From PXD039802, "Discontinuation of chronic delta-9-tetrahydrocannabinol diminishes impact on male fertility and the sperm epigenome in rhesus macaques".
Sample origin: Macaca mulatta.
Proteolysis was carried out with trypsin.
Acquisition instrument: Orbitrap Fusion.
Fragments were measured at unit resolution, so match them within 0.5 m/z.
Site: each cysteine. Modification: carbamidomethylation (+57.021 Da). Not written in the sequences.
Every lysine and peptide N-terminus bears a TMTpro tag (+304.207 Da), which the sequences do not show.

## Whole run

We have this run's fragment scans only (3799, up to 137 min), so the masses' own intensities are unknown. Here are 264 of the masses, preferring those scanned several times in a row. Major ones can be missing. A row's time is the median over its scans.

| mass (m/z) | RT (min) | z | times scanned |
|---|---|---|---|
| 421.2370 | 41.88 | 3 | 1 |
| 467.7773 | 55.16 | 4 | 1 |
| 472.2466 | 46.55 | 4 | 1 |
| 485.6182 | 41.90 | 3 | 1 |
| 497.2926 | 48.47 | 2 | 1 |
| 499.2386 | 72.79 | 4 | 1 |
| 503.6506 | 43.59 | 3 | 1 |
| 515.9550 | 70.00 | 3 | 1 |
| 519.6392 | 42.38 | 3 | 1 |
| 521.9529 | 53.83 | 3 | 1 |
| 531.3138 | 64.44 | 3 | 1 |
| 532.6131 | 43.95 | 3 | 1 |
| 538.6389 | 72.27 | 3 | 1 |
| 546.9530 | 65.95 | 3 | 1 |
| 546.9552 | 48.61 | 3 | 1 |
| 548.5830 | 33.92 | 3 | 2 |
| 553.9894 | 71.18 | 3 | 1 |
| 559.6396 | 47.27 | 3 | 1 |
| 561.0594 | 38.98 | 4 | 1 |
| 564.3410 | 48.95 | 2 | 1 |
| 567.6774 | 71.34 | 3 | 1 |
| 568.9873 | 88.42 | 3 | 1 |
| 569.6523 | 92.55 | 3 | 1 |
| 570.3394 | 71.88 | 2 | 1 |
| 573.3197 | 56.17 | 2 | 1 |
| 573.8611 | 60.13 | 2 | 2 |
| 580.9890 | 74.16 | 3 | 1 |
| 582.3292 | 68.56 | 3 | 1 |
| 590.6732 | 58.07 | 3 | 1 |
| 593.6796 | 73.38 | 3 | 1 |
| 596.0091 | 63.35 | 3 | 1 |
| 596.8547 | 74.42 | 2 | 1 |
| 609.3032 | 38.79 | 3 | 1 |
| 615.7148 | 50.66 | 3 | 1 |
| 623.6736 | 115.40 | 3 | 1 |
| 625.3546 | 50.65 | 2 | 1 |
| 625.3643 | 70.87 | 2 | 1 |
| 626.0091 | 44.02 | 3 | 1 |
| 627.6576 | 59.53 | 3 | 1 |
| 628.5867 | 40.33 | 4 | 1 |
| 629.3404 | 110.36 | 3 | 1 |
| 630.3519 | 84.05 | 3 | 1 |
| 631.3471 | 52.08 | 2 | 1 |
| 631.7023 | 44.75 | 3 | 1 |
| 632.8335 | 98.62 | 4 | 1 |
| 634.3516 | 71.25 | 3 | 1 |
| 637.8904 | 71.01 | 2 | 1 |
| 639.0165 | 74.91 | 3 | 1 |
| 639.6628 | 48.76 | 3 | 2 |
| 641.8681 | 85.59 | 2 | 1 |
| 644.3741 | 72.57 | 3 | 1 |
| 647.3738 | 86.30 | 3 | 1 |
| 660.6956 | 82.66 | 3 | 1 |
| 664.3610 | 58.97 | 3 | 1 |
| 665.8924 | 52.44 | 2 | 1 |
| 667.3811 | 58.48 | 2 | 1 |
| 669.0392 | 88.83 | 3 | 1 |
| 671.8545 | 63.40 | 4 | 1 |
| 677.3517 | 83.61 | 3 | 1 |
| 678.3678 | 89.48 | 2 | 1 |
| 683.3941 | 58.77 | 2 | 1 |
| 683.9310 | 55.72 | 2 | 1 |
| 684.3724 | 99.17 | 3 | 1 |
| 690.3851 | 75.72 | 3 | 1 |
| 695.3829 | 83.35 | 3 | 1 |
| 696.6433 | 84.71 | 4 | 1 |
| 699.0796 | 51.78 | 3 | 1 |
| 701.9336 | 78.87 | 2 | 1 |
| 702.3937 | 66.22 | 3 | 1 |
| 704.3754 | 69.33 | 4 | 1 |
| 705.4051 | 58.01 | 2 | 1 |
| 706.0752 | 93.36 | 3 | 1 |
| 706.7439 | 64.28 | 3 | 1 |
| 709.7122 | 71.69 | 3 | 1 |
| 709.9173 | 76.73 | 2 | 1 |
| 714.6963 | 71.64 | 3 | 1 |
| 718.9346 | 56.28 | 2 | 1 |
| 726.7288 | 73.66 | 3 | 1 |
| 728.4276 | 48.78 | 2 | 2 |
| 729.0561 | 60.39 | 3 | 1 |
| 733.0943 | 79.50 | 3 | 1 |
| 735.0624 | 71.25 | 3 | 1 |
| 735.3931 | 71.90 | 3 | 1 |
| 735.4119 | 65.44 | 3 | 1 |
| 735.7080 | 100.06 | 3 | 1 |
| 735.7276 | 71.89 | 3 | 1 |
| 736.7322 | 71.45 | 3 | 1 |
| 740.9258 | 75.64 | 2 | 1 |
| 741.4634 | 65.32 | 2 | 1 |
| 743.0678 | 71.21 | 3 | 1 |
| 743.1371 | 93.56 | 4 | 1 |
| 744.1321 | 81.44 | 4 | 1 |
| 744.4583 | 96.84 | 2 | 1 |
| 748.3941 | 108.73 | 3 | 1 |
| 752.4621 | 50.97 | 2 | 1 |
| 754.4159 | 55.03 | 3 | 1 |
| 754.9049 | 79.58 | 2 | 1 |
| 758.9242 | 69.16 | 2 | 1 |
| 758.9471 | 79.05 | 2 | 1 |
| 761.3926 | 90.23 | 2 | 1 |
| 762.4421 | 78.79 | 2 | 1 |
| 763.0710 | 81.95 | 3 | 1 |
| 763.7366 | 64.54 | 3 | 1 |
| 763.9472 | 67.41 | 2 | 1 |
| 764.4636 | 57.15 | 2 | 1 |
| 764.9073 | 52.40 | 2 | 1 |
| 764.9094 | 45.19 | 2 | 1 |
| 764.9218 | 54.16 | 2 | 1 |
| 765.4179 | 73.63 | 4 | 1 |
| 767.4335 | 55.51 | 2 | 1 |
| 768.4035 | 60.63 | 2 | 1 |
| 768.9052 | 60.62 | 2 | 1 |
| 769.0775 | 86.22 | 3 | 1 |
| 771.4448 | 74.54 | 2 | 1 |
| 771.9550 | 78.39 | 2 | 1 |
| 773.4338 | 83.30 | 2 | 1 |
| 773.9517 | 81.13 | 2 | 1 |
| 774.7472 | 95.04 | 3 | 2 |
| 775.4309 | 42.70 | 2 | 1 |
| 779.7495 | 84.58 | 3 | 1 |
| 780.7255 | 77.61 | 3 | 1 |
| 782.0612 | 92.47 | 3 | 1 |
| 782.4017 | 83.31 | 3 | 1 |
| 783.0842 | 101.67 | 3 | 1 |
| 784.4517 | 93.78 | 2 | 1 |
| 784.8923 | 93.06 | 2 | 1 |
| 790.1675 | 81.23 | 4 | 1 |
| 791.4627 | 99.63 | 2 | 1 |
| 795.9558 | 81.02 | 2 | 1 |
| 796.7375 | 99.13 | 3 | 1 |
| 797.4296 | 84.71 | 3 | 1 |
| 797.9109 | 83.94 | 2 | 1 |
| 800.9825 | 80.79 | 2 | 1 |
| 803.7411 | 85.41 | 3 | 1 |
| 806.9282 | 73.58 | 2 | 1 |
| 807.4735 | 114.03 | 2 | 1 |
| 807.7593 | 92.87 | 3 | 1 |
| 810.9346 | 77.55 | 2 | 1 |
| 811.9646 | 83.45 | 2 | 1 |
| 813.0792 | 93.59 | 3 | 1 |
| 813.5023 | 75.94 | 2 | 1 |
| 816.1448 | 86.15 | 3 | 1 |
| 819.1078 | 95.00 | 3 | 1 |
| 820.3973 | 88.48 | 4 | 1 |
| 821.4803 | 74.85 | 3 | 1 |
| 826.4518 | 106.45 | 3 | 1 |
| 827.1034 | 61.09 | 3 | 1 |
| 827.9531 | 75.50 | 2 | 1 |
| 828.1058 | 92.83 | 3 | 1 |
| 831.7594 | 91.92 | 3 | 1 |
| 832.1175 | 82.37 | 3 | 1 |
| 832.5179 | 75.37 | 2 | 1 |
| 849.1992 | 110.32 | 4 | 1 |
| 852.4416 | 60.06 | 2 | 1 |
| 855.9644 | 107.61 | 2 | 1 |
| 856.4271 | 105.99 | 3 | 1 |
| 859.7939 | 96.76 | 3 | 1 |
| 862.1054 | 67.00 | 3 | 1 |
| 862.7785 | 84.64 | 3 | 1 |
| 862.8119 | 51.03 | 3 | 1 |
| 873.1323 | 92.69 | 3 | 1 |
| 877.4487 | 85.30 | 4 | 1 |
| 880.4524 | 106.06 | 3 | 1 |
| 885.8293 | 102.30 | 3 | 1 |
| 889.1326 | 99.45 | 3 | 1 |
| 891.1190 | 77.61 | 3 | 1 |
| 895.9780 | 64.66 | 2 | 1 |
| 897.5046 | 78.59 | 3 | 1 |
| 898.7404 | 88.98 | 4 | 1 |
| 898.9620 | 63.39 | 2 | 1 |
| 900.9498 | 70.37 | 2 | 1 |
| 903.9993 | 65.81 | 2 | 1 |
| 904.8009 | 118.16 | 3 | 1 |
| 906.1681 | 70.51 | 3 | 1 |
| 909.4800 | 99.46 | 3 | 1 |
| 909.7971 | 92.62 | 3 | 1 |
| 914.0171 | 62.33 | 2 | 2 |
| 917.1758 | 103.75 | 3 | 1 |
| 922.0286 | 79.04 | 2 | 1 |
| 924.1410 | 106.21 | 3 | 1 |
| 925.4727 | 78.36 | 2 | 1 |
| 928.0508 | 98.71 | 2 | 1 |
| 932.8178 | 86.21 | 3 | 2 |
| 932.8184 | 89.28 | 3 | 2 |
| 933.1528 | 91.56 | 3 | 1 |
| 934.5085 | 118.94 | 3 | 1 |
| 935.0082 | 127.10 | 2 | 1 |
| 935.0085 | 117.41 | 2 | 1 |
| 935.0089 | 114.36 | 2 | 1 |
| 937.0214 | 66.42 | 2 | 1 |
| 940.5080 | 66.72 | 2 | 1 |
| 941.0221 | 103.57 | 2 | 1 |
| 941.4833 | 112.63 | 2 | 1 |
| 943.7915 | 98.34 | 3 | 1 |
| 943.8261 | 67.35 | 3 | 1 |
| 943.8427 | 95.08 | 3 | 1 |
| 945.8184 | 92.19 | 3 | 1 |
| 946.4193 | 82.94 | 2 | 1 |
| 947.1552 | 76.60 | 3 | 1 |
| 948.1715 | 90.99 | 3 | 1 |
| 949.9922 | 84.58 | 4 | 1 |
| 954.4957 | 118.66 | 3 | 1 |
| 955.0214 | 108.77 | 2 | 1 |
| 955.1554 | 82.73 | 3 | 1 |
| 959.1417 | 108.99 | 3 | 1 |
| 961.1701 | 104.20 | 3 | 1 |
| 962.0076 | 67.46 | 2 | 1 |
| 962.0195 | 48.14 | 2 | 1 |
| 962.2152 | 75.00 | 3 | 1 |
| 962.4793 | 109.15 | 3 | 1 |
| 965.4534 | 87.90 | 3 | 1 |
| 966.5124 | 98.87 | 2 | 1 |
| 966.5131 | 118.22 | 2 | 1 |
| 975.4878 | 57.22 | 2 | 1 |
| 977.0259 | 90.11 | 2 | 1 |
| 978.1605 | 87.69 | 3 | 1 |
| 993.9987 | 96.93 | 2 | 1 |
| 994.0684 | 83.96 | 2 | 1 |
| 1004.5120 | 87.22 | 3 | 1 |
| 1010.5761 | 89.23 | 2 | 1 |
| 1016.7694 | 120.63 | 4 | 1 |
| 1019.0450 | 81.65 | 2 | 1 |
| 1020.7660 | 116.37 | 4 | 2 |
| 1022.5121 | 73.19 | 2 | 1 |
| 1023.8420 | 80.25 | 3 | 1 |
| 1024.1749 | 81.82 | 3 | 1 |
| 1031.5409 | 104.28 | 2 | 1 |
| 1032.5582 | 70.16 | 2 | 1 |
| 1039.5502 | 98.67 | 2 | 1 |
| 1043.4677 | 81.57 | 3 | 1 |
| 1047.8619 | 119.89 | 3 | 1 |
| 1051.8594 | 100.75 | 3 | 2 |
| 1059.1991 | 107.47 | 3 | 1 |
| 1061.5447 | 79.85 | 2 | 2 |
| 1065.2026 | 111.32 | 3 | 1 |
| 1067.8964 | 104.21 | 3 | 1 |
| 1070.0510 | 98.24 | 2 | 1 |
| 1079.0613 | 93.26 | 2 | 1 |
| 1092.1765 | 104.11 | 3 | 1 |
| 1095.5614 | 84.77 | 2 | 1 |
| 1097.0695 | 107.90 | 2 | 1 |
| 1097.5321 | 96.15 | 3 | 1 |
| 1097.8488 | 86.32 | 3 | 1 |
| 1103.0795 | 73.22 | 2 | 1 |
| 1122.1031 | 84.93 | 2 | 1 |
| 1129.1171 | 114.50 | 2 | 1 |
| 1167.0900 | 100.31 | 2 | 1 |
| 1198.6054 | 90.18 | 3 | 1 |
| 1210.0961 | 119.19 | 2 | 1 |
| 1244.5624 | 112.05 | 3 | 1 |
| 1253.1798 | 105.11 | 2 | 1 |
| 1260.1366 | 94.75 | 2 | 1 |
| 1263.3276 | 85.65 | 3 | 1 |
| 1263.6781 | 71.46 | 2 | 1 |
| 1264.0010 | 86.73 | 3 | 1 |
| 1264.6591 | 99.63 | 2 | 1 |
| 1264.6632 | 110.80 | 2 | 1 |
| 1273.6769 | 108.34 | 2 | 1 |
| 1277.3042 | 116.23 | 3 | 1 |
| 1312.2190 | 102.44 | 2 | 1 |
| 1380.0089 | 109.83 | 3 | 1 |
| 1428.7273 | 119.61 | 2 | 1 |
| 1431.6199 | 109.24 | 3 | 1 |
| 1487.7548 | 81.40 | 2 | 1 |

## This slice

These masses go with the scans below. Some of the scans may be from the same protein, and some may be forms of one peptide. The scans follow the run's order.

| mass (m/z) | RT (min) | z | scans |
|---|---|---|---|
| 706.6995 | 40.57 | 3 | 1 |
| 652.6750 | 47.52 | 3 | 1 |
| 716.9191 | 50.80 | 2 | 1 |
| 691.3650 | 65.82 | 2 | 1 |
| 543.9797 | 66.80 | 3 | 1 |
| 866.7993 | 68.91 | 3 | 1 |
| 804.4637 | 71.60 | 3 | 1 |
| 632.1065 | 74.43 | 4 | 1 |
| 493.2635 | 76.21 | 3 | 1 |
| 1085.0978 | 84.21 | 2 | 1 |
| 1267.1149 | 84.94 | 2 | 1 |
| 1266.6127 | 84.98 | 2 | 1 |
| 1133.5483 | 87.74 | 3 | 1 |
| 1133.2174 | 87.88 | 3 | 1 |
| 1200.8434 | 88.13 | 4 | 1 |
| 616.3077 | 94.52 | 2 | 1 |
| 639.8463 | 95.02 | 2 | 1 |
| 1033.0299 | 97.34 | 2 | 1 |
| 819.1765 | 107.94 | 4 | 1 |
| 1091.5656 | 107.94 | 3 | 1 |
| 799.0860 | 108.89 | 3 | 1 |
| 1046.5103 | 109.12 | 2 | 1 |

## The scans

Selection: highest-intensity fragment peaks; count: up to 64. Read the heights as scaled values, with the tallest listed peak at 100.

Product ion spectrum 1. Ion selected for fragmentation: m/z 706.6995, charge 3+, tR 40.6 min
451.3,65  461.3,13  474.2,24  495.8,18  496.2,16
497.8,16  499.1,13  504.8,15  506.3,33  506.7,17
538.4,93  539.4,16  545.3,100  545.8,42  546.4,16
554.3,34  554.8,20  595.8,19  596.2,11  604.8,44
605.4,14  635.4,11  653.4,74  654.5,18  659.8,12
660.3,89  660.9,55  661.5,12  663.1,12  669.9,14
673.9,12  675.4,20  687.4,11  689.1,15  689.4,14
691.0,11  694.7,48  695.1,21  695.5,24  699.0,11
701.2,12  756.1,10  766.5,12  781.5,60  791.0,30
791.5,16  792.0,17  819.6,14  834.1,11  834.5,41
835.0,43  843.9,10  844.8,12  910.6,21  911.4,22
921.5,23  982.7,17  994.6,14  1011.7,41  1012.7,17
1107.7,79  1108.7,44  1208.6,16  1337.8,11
Candidate: TGNSQESVTEQDSK (prob. 99%)
Annotated peaks: 545.3 (b8-18^2) | 538.4 (y2) | 660.3 (b10-18^2) | 1107.7 (b8) | 653.4 (y3) | 451.3 (y1) | 781.5 (y4) | 604.8 (b9^2) | 1108.7 (b8+i) | 1011.7 (y6) | 834.5 (b13^2) | 554.3 (b8^2) | 506.3 (y6^2) | 791.0 (b12^2) | 921.5 (b6) | 910.6 (y5) | 595.8 (b9-18^2) | 654.5 (y3+i) | 495.8 (b7-18^2) | 1012.7 (y6+i) | 539.4 (y2+i) | 1208.6 (b9) | 504.8 (b7^2) | 819.6 (y12-18^2) | 1337.8 (b10) | 635.4 (y3-18)

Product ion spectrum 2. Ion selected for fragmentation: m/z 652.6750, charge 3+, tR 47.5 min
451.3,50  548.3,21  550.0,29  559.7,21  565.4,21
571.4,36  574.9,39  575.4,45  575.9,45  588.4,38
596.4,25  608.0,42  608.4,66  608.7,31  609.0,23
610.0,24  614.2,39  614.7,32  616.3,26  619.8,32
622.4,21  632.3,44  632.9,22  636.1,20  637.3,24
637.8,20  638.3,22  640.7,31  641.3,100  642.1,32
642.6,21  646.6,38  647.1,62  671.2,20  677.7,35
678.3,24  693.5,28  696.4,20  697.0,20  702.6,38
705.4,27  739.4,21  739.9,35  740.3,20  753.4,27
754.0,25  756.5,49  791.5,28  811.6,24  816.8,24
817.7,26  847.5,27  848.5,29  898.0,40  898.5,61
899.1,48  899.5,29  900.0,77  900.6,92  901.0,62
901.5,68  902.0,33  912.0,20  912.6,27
Candidate: YQCPAGCLNHK (prob. 90%)
Annotated peaks: 647.1 (precursor-18^3) | 451.3 (y1) | 756.5 (b3) | 588.4 (y2) | 702.6 (y3) | 571.4 (b7^2) | 753.4 (b10^2) | 596.4 (b2) | 739.4 (b3-17)

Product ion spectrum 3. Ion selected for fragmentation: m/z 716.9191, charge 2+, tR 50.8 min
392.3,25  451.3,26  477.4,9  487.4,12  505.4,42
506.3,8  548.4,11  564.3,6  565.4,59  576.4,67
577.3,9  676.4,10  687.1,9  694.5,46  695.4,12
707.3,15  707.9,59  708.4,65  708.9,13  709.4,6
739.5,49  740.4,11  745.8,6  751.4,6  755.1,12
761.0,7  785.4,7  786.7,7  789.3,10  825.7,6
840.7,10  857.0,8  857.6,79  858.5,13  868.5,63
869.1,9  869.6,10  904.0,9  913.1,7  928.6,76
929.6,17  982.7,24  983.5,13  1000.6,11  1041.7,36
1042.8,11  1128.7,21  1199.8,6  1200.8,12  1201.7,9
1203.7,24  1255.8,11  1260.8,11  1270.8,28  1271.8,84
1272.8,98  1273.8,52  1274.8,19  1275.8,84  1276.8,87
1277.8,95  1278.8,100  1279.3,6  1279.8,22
Candidate: SIAYENK (prob. 99%)
Annotated peaks: 857.6 (y4) | 928.6 (y5) | 576.4 (b3) | 868.5 (b5) | 707.9 (precursor-18^2) | 565.4 (y2) | 739.5 (b4) | 694.5 (y3) | 505.4 (b2) | 1041.7 (y6) | 451.3 (y1) | 392.3 (b1) | 982.7 (b6) | 929.6 (y5+i) | 858.5 (y4+i) | 983.5 (b6+i) | 695.4 (y3+i) | 487.4 (b2-18) | 1042.8 (y6+i) | 740.4 (b4+i) | 548.4 (a3 or y2-17) | 676.4 (y3-18) | 477.4 (a2) | 577.3 (b3+i) | 506.3 (b2+i)

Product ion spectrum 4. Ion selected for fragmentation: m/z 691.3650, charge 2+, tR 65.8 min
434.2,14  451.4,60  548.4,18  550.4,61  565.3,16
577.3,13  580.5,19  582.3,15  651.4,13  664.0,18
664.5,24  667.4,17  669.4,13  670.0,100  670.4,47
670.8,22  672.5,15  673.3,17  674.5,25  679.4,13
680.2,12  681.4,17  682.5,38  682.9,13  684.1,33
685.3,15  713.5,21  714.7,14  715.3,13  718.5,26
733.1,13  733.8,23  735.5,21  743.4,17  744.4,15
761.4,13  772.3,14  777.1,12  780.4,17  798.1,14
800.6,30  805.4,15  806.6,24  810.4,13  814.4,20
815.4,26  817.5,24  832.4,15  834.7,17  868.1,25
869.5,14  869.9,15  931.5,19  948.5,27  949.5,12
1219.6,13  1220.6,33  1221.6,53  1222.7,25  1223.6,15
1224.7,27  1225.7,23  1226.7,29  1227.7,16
Candidate: EMVAAWSQR (prob. 90%)
Annotated peaks: 682.5 (precursor-18^2) | 948.5 (y8) | 718.5 (y6) | 806.6 (b5) | 817.5 (y7) | 664.5 (b3) | 735.5 (b4) | 931.5 (y8-17) | 565.3 (b2) | 434.2 (b1) | 949.5 (y8+i)

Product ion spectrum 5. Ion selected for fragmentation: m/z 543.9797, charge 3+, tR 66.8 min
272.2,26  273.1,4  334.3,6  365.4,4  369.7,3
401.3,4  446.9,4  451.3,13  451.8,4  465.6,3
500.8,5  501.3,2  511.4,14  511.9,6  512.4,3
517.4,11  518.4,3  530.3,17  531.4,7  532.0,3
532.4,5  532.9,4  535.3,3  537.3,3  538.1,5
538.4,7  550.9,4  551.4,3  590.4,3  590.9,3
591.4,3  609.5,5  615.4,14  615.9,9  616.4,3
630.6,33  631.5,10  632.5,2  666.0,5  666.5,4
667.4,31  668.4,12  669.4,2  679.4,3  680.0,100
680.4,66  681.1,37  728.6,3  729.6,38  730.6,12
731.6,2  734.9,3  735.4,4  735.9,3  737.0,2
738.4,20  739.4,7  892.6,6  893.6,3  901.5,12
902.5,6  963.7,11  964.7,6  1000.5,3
Candidate: VLIVYAHEEPR (prob. 99%)
Annotated peaks: 680.0 (b9^2) | 729.6 (b4) | 630.6 (b3) | 667.4 (y5) | 272.2 (y2) | 738.4 (y6) | 530.3 (y4) | 615.4 (b8^2) | 451.3 (y7^2) | 730.6 (b4+i) | 668.4 (y5+i) | 901.5 (y7) | 963.7 (b6) | 517.4 (b2) | 631.5 (b3+i) | 739.4 (y6+i) | 531.4 (y4+i) | 902.5 (y7+i) | 964.7 (b6+i) | 892.6 (b5) | 500.8 (y8^2) | 550.9 (b7^2) | 446.9 (b5^2) | 401.3 (y3) | 518.4 (b2+i) | 369.7 (y6^2) | 728.6 (b10^2) | 1000.5 (y8) | 893.6 (b5+i)

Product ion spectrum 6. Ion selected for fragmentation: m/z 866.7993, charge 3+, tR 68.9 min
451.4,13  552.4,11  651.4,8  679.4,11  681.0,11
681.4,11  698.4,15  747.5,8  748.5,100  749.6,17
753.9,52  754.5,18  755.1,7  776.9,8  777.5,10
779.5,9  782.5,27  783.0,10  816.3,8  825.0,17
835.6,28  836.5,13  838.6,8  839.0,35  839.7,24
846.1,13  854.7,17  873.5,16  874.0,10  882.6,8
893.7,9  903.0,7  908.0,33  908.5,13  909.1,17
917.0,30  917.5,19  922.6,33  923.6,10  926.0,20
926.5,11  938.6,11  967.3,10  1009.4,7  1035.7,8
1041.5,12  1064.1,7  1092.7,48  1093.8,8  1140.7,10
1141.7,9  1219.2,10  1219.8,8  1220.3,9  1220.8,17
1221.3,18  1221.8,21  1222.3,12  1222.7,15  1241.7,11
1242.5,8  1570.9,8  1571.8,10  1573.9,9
Candidate: NVYACEVTHQGLSSPVTK (prob. 99%)
Annotated peaks: 748.5 (y4) | 753.9 (b10^2) | 1092.7 (y8) | 839.0 (b12^2) | 922.6 (y6) | 917.0 (b14-18^2) | 835.6 (y5) | 782.5 (b11^2) | 926.0 (b14^2) | 1220.8 (y9) | 749.6 (y4+i) | 873.5 (b13-18^2) | 451.4 (y1) | 836.5 (y5+i) | 1041.5 (b6) | 1241.7 (b8) | 679.4 (y10^2) | 681.0 (b9-18^2) | 681.4 (b3) | 552.4 (y2) | 1140.7 (b7) | 923.6 (y6+i) | 1141.7 (b7+i) | 779.5 (y12^2) | 1035.7 (y7) | 1242.5 (b8+i) | 1093.8 (y8+i) | 651.4 (y3) | 882.6 (b13^2)

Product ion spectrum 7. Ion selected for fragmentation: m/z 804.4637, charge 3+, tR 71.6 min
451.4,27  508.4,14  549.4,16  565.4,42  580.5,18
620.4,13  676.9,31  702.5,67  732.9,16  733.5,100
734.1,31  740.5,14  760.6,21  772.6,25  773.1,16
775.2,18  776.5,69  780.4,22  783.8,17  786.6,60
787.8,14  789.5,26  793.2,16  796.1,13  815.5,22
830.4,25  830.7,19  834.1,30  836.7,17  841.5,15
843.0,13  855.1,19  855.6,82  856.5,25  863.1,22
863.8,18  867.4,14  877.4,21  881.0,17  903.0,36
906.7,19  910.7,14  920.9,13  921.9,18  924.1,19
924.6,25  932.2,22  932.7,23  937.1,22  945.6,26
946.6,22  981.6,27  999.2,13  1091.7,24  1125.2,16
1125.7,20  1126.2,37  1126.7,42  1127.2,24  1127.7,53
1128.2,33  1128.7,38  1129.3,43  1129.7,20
Candidate: EDKEEILMLHNK (prob. 99%)
Annotated peaks: 733.5 (b7^2) | 855.6 (b9^2) | 702.5 (y3) | 565.4 (y2) | 676.9 (b6^2) | 451.4 (y1) | 815.5 (y4) | 932.2 (y10^2) | 924.1 (b10^2) | 549.4 (b2) | 620.4 (b5^2)

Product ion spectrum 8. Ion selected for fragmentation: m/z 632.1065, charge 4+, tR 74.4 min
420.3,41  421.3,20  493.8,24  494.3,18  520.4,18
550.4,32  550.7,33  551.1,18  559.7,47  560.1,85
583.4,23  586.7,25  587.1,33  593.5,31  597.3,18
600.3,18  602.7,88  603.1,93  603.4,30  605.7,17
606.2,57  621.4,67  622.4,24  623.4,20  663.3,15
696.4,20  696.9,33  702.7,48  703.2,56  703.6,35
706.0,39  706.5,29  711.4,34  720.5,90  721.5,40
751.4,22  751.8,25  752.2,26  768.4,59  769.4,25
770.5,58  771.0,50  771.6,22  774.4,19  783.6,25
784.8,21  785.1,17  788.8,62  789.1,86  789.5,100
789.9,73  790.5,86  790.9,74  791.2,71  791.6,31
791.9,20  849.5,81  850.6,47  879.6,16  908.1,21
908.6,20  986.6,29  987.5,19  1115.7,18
Candidate: DYQGPLKEHEVTVFVR (prob. 99%)
Annotated peaks: 603.1 (b10^3) | 720.5 (y6) | 849.5 (y7) | 621.4 (y5) | 768.4 (b4) | 770.5 (b8^2) | 850.6 (y7+i) | 420.3 (b1) | 721.5 (y6+i) | 706.0 (b7^2) | 711.4 (b3) | 986.6 (y8) | 586.7 (y12^3) | 751.8 (b14^3) | 769.4 (b4+i) | 622.4 (y5+i) | 493.8 (y8^2) | 583.4 (b2) | 908.1 (y13^2) | 421.3 (y3) | 987.5 (y8+i) | 774.4 (y10^2) | 520.4 (y4) | 1115.7 (y9) | 879.6 (y12^2)

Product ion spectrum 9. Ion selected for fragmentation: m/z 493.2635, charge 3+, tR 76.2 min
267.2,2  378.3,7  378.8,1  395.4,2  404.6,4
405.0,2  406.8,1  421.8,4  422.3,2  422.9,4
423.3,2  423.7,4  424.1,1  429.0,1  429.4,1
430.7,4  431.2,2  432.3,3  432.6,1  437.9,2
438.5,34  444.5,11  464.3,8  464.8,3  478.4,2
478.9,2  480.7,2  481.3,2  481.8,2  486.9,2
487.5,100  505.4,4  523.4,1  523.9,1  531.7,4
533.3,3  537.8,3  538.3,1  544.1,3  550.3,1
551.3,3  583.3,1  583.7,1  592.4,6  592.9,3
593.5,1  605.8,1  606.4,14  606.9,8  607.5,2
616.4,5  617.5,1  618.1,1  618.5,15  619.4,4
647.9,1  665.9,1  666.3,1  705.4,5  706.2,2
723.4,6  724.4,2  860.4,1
Candidate: SLLHGDFHTF (prob. 99%)
Annotated peaks: 438.5 (b9^3) | 618.5 (b3) | 606.4 (b8^2) | 464.3 (b6^2) | 723.4 (y6) | 430.7 (y7^2) | 505.4 (b2) | 619.4 (b3+i) | 537.8 (b7^2) | 533.3 (y4-18) | 551.3 (y4) | 724.4 (y6+i) | 267.2 (y2)

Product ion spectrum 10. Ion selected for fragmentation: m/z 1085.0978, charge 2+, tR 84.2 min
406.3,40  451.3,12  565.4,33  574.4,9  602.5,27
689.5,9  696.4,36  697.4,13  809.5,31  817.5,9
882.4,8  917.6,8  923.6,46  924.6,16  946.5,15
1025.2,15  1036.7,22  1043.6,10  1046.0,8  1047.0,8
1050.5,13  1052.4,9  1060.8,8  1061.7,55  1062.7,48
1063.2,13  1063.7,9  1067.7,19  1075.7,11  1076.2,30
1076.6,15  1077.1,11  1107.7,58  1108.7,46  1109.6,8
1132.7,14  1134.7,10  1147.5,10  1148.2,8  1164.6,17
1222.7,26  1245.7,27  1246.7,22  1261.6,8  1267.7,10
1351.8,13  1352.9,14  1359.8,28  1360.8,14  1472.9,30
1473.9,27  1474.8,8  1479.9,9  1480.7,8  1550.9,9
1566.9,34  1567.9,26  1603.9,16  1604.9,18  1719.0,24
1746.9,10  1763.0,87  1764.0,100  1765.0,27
Candidate: no peptide assigned

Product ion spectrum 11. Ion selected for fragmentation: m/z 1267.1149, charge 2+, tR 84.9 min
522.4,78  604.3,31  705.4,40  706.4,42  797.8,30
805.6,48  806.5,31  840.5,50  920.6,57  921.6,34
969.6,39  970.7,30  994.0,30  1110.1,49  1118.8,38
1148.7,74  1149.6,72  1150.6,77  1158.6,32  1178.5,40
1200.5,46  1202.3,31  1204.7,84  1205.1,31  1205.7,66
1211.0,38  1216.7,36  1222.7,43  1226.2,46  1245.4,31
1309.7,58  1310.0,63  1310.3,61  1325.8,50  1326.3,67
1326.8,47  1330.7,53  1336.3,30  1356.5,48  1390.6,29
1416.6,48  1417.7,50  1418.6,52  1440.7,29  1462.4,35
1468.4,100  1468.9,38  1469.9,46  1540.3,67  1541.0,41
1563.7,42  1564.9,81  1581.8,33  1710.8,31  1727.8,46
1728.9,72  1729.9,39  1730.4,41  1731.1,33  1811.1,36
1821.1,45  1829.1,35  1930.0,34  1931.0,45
Candidate: EGITTYFSGNCTMEDAK with an M+1 precursor (prob. 60%) or EGITTYFSGN(+0.98)CTMEDAK (prob. 25%)
Either deamidation, or the instrument picked a heavier isotope.
Annotated peaks (top candidate): 522.4 (y2) | 1417.7 (y10+i) | 1416.6 (y10) | 1563.7 (y11) | 705.4 (b4) | 969.6 (b6) | 1158.6 (y7) | 604.3 (b3) | 970.7 (b6+i)

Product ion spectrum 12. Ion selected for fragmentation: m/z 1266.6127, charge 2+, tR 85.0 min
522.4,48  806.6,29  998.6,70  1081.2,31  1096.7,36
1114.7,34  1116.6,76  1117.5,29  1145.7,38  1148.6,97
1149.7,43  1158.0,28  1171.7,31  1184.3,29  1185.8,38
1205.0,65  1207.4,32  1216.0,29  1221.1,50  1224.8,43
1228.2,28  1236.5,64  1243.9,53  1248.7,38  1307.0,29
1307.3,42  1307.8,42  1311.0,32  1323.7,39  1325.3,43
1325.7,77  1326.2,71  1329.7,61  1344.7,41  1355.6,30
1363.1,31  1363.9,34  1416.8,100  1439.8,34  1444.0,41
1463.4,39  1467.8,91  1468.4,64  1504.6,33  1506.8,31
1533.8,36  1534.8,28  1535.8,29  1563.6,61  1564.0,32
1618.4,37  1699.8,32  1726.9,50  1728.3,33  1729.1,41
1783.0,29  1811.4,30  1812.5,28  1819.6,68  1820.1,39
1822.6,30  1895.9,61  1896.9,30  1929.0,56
Candidate: EGITTYFSGNCTMEDAK (prob. 99%)
Annotated peaks: 1416.8 (y10) | 1116.6 (b7) | 998.6 (y6) | 1563.6 (y11) | 1329.7 (y9) | 1895.9 (b14) | 1929.0 (y14) | 1726.9 (y12) | 522.4 (y2) | 1896.9 (b14+i) | 806.6 (b5) | 1117.5 (b7+i)

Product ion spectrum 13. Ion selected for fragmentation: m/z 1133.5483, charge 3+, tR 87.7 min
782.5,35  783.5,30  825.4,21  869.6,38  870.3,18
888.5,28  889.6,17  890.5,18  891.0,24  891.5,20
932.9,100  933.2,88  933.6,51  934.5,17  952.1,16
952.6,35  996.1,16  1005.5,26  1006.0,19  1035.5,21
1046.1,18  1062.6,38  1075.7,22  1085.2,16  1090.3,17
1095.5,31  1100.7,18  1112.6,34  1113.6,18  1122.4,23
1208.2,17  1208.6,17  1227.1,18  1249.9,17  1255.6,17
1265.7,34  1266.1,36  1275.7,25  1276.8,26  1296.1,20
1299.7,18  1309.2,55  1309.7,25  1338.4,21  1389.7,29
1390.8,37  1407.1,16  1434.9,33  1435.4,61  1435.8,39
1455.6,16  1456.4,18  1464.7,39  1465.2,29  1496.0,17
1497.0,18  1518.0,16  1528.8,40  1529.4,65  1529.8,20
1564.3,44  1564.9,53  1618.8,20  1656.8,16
Candidate: FHLGEPEASTQ(+0.98)FMTQNYQDSPTLQAPR (prob. 80%)
Annotated peaks: 1309.2 (b20^2) | 1564.3 (b25^2) | 1528.8 (b24^2) | 1464.7 (b23^2) | 869.6 (y8) | 1062.6 (b16^2) | 782.5 (y7) | 1265.7 (b19^2) | 1112.6 (y10) | 1389.7 (y12) | 888.5 (b5) | 1005.5 (b15^2) | 1275.7 (y11) | 891.0 (b13^2) | 825.4 (b12^2) | 1618.8 (y14) | 1113.6 (y10+i) | 1208.2 (b18^2) | 889.6 (b5+i)

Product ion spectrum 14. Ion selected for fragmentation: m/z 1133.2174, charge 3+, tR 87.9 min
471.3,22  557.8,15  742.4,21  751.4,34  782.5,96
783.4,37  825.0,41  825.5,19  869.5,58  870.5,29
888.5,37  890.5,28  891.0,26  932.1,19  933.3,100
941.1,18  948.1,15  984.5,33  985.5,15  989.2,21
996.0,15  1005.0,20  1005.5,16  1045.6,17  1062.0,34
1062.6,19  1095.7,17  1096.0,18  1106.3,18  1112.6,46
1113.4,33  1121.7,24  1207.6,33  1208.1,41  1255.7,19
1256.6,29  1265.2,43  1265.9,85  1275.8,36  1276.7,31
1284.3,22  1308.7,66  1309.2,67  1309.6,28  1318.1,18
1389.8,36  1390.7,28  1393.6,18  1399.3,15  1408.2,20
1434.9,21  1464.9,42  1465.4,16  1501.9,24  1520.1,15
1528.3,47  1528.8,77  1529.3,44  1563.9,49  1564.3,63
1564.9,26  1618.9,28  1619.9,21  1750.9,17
Candidate: FHLGEPEASTQFMTQNYQDSPTLQAPR (prob. 99%)
Annotated peaks: 782.5 (y7) | 1308.7 (b20^2) | 869.5 (y8) | 1563.9 (b25^2) | 1528.3 (b24^2) | 1112.6 (y10) | 1265.2 (b19^2) | 825.0 (b12^2) | 783.4 (y7+i) | 888.5 (b5) | 1275.8 (y11) | 1389.8 (y12) | 1062.0 (b16^2) | 751.4 (b11^2) | 984.5 (y9) | 1113.4 (y10+i) | 1276.7 (y11+i) | 1390.7 (y12+i) | 890.5 (b13^2) | 1618.9 (y14) | 1501.9 (b11) | 471.3 (y4) | 1619.9 (y14+i) | 742.4 (b4-17 or b11-18^2) | 1005.0 (b15^2) | 932.1 (b14-18^2) | 1255.7 (y22^2) | 941.1 (b14^2) | 1095.7 (y10-17) | 557.8 (b7^2) | 996.0 (b15-18^2)

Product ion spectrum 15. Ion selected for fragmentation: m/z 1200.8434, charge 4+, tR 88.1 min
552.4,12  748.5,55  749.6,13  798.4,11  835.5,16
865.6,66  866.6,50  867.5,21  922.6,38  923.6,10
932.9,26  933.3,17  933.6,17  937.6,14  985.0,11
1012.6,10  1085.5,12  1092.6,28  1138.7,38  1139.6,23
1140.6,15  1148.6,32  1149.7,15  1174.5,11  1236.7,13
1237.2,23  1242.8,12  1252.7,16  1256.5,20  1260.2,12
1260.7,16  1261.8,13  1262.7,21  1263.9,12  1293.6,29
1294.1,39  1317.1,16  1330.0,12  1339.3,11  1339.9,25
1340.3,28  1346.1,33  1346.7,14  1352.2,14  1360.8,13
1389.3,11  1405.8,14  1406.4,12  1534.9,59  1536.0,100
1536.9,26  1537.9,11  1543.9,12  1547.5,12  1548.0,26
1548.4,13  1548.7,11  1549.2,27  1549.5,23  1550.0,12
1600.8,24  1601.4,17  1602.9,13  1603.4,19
Candidate: DNTYSLSSTLTLSSTDYQSHNVYACEVTHQGLSSPVTK with an M+1 precursor (prob. 40%) or DNTYSLSSTLTLSSTDYQSHN(+0.98)VYACEVTHQGLSSPVTK (prob. 35%) or DNTYSLSSTLTLSSTDYQ(+0.98)SHNVYACEVTHQGLSSPVTK (prob. 10%)
Annotated peaks (top candidate): 748.5 (y4) | 922.6 (y6) | 1138.7 (y28^3) | 1293.6 (b32^3) | 1092.6 (y8) | 1339.9 (y10-18) | 1600.8 (b12) | 1256.5 (b9-17) | 835.5 (y5) | 1236.7 (b30^3) | 749.6 (y4+i) | 1085.5 (b7) | 552.4 (y2) | 1389.3 (y35^3) | 798.4 (b4) | 923.6 (y6+i)

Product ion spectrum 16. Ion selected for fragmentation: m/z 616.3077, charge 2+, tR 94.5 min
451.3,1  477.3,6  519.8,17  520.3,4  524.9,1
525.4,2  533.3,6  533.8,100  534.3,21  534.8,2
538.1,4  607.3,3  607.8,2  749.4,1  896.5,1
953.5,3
Candidate: GSWNM(+15.99)GIF (prob. 90%)
Annotated peaks: 953.5 (b6) | 896.5 (b5) | 749.4 (b4)

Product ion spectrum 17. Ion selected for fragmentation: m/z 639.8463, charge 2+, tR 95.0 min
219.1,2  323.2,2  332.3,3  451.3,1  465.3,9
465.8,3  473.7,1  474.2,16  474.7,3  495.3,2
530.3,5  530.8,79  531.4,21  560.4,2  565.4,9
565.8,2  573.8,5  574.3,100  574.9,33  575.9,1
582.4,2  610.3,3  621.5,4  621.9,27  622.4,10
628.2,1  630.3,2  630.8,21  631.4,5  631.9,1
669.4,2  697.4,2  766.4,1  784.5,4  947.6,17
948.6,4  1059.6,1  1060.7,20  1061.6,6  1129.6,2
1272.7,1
Candidate: unassigned

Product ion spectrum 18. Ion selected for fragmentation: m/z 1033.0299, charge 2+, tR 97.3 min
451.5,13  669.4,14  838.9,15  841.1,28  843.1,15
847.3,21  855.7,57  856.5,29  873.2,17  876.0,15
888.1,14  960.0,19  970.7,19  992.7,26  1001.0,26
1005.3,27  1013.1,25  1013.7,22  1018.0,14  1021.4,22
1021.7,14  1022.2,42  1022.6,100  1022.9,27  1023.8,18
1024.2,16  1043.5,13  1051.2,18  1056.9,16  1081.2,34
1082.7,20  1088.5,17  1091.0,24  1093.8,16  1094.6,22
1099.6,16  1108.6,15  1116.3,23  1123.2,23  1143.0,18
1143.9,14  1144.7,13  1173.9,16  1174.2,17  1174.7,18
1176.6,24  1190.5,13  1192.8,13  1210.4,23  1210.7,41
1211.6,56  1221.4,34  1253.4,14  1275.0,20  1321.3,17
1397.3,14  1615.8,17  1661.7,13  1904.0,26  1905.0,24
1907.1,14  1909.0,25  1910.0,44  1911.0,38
Candidate: TASSWEEDWFAK (prob. 90%)
Annotated peaks: 855.7 (y4) | 1211.6 (y7-17) | 1210.7 (b8) | 856.5 (y4+i) | 1082.7 (y6-17) | 970.7 (y5) | 1099.6 (y6) | 1024.2 (precursor-18^2) | 669.4 (y3) | 451.5 (y1)

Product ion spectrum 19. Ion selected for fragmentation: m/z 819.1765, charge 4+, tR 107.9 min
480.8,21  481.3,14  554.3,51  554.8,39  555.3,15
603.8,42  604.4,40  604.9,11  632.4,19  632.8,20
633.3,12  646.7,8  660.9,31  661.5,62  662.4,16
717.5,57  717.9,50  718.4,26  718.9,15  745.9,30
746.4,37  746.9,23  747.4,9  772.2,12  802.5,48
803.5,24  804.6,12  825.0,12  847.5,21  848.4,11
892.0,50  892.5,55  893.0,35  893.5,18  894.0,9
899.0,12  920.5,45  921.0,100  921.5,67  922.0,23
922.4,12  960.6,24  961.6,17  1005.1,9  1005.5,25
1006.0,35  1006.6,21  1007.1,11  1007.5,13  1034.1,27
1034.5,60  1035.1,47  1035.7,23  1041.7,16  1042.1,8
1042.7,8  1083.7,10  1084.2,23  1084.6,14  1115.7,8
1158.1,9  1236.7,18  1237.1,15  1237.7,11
Candidate: EAGGIDLFVGGIGPDGHIAFN(+0.98)EPGSSLVSR (prob. 50%) or EAGGIDLFVGGIGPDGHIAFNEPGSSLVSR with an M+1 precursor (prob. 10%)
Either deamidation, or the instrument picked a heavier isotope.
Annotated peaks (top candidate): 921.0 (y18^2) | 1034.5 (y21^2) | 892.5 (y17^2) | 802.5 (y8) | 1005.5 (b18^2) | 803.5 (y8+i) | 960.6 (b7) | 1084.2 (y22^2) | 847.5 (b6) | 1236.7 (b22^2) | 961.6 (b7+i) | 848.4 (b6+i)

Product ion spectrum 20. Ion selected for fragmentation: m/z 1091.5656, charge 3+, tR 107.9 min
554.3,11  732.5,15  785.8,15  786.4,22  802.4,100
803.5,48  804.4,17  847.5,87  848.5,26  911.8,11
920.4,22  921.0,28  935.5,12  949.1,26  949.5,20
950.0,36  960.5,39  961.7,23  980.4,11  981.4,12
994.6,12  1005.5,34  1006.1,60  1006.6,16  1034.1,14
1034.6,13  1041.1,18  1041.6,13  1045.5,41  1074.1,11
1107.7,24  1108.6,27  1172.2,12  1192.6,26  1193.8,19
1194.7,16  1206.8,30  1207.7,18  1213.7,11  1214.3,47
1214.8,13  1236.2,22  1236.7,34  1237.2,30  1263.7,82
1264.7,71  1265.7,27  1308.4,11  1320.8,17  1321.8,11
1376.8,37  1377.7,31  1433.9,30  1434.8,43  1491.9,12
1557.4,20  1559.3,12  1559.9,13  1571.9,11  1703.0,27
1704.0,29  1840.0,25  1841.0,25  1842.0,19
Candidate: EAGGIDLFVGGIGPDGHIAFNEPGSSLVSR (prob. 90%)
Annotated peaks: 802.4 (y8) | 847.5 (b6) | 1263.7 (y12) | 1264.7 (y12+i) | 803.5 (y8+i) | 1045.5 (y10) | 960.5 (b7) | 1376.8 (y13) | 1005.5 (y20^2 or b18^2) | 1377.7 (y13+i) | 1206.8 (b9) | 1433.9 (b12) | 1704.0 (b15+i) | 1703.0 (b15) | 949.1 (b17^2) | 1192.6 (y11) | 848.5 (b6+i) | 1841.0 (y18+i) | 1840.0 (y18) | 1107.7 (b8) | 961.7 (b7+i) | 786.4 (y15^2) | 1236.2 (b22^2) | 920.4 (y18^2) | 1193.8 (y11+i) | 1041.1 (b19^2) | 1207.7 (b9+i) | 1320.8 (b11) | 732.5 (b5) | 1034.1 (y21^2) | 1213.7 (y24^2) | 1321.8 (b11+i)

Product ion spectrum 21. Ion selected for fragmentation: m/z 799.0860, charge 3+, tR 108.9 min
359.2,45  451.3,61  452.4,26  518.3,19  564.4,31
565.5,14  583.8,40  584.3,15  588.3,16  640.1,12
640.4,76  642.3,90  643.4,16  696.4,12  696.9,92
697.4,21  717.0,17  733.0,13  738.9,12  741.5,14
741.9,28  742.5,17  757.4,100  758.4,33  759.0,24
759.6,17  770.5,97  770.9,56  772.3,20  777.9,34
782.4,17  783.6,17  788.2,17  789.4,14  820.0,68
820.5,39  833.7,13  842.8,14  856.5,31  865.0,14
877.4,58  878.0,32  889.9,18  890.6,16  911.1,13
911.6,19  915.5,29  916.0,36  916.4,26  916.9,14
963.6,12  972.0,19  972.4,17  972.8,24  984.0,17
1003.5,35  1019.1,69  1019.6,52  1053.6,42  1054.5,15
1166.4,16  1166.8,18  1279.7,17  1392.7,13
Candidate: GAVEGATYILLM(+15.99)VDPDAPSR (prob. 99%)
Annotated peaks: 757.4 (y7) | 770.5 (b12^2) | 696.9 (b11^2) | 642.3 (y6) | 640.4 (b10^2) | 1019.1 (b17^2) | 820.0 (b13^2) | 877.4 (b14^2) | 359.2 (y3) | 1053.6 (b8) | 1003.5 (y9) | 758.4 (y7+i) | 856.5 (y8) | 1166.8 (b9) | 1279.7 (b10) | 984.0 (b16^2) | 890.6 (b7) | 1054.5 (b8+i) | 789.4 (b6)

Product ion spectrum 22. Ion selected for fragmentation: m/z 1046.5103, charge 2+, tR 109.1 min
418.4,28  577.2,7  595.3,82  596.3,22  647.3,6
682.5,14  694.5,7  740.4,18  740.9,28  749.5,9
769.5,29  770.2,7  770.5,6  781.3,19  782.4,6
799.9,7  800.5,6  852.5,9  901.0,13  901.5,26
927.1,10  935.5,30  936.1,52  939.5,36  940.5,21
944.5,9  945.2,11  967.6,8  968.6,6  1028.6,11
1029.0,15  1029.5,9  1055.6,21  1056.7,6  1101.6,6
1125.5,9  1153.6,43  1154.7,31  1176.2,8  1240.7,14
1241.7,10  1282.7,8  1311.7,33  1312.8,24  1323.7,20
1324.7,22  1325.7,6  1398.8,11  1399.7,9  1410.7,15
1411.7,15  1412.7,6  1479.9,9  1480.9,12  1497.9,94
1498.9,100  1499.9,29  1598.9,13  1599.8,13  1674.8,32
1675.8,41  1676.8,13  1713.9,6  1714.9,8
Candidate: IYTSPTWSASVTDSSW (prob. 99%)
Annotated peaks: 1498.9 (b11+i) | 1497.9 (b11) | 595.3 (y5) | 1153.6 (b7) | 1675.8 (y15+i) | 939.5 (y9) | 1311.7 (b9) | 1674.8 (y15) | 1154.7 (b7+i) | 769.5 (b4) | 418.4 (b1) | 1312.8 (b9+i) | 596.3 (y5+i) | 940.5 (y9+i) | 1323.7 (y12) | 781.3 (y7) | 1410.7 (y13) | 1411.7 (y13+i) | 682.5 (b3) | 1240.7 (b8) | 1599.8 (b12+i) | 1598.9 (b12) | 1398.8 (b10) | 1241.7 (b8+i) | 1125.5 (y10) | 1479.9 (b11-18) | 852.5 (y8) | 1399.7 (b10+i) | 1714.9 (b13+i) | 967.6 (b6) | 577.2 (y5-18) | 694.5 (y6) | 1713.9 (b13) | 782.4 (y7+i)

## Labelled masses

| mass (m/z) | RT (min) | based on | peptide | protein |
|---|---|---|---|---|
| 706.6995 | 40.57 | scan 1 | TGNSQESVTEQDSK | IGKC |
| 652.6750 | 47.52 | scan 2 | YQCPAGCLNHK | CRISPLD2 |
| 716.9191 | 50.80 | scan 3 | SIAYENK | LGALS3BP |
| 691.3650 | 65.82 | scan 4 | EMVAAWSQR | NQO2 |
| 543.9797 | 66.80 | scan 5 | VLIVYAHEEPR | NQO2 |
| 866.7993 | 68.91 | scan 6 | NVYACEVTHQGLSSPVTK | IGKC |
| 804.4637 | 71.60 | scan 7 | EDKEEILMLHNK | CRISPLD2 |
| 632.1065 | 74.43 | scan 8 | DYQGPLKEHEVTVFVR | ACLY |
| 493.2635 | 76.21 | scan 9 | SLLHGDFHTF | Amino acid transporter heavy chain SLC3A2 (G7NCR8) |
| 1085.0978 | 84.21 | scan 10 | unknown | - |
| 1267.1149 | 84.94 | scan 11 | EGITTYFSGNCTMEDAK with an M+1 precursor (uncertain) | DPP3 |
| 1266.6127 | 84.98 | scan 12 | EGITTYFSGNCTMEDAK | DPP3 |
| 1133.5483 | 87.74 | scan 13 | FHLGEPEASTQ(+0.98)FMTQNYQDSPTLQAPR (uncertain) | PEBP4, if the peptide is right |
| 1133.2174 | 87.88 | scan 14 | FHLGEPEASTQFMTQNYQDSPTLQAPR | PEBP4 |
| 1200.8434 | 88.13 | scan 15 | DNTYSLSSTLTLSSTDYQSHNVYACEVTHQGLSSPVTK with an M+1 precursor (modification uncertain) | IGKC |
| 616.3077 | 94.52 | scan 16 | GSWNM(+15.99)GIF | PEBP4 |
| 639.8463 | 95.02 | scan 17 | unknown | - |
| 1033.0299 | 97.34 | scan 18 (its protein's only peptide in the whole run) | TASSWEEDWFAK | CHST12 (rests on one peptide) |
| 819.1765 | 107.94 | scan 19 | EAGGIDLFVGGIGPDGHIAFN(+0.98)EPGSSLVSR (only a guess) | GNPDA2, if the peptide is right |
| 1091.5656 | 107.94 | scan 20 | EAGGIDLFVGGIGPDGHIAFNEPGSSLVSR | GNPDA2 |
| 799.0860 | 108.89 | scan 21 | GAVEGATYILLM(+15.99)VDPDAPSR | PEBP4 |
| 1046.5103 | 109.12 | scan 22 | IYTSPTWSASVTDSSW | LGALS3BP |

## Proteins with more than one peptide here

- Scans 1, 6 and 15: 3 peptides of IGKC*02 (IGKC, A0AA48P8U3). These scans cover residues 48-99 of its 106 residues.
- Scans 2 and 7: 2 peptides of Cysteine-rich secretory protein LCCL domain-containing 2 (CRISPLD2, I0FG20). These scans cover residues 54-65 and 306-316 of its 497 residues.
- Scans 3 and 22: 2 peptides of Galectin-3-binding protein (LGALS3BP, A0A5F8ARF6). These scans cover residues 435-450 and 541-547 of its 611 residues.
- Scans 4 and 5: 2 peptides of Ribosyldihydronicotinamide dehydrogenase [quinone] (NQO2, H9EXS0). These scans cover residues 6-16 and 203-211 of its 231 residues.
- Scans 14, 16 and 21: 3 peptides of Phosphatidylethanolamine binding protein 4 (PEBP4, F6S0N0). These scans cover residues 83-102, 173-180 and 184-210 of its 223 residues. Scan 13 may belong here too.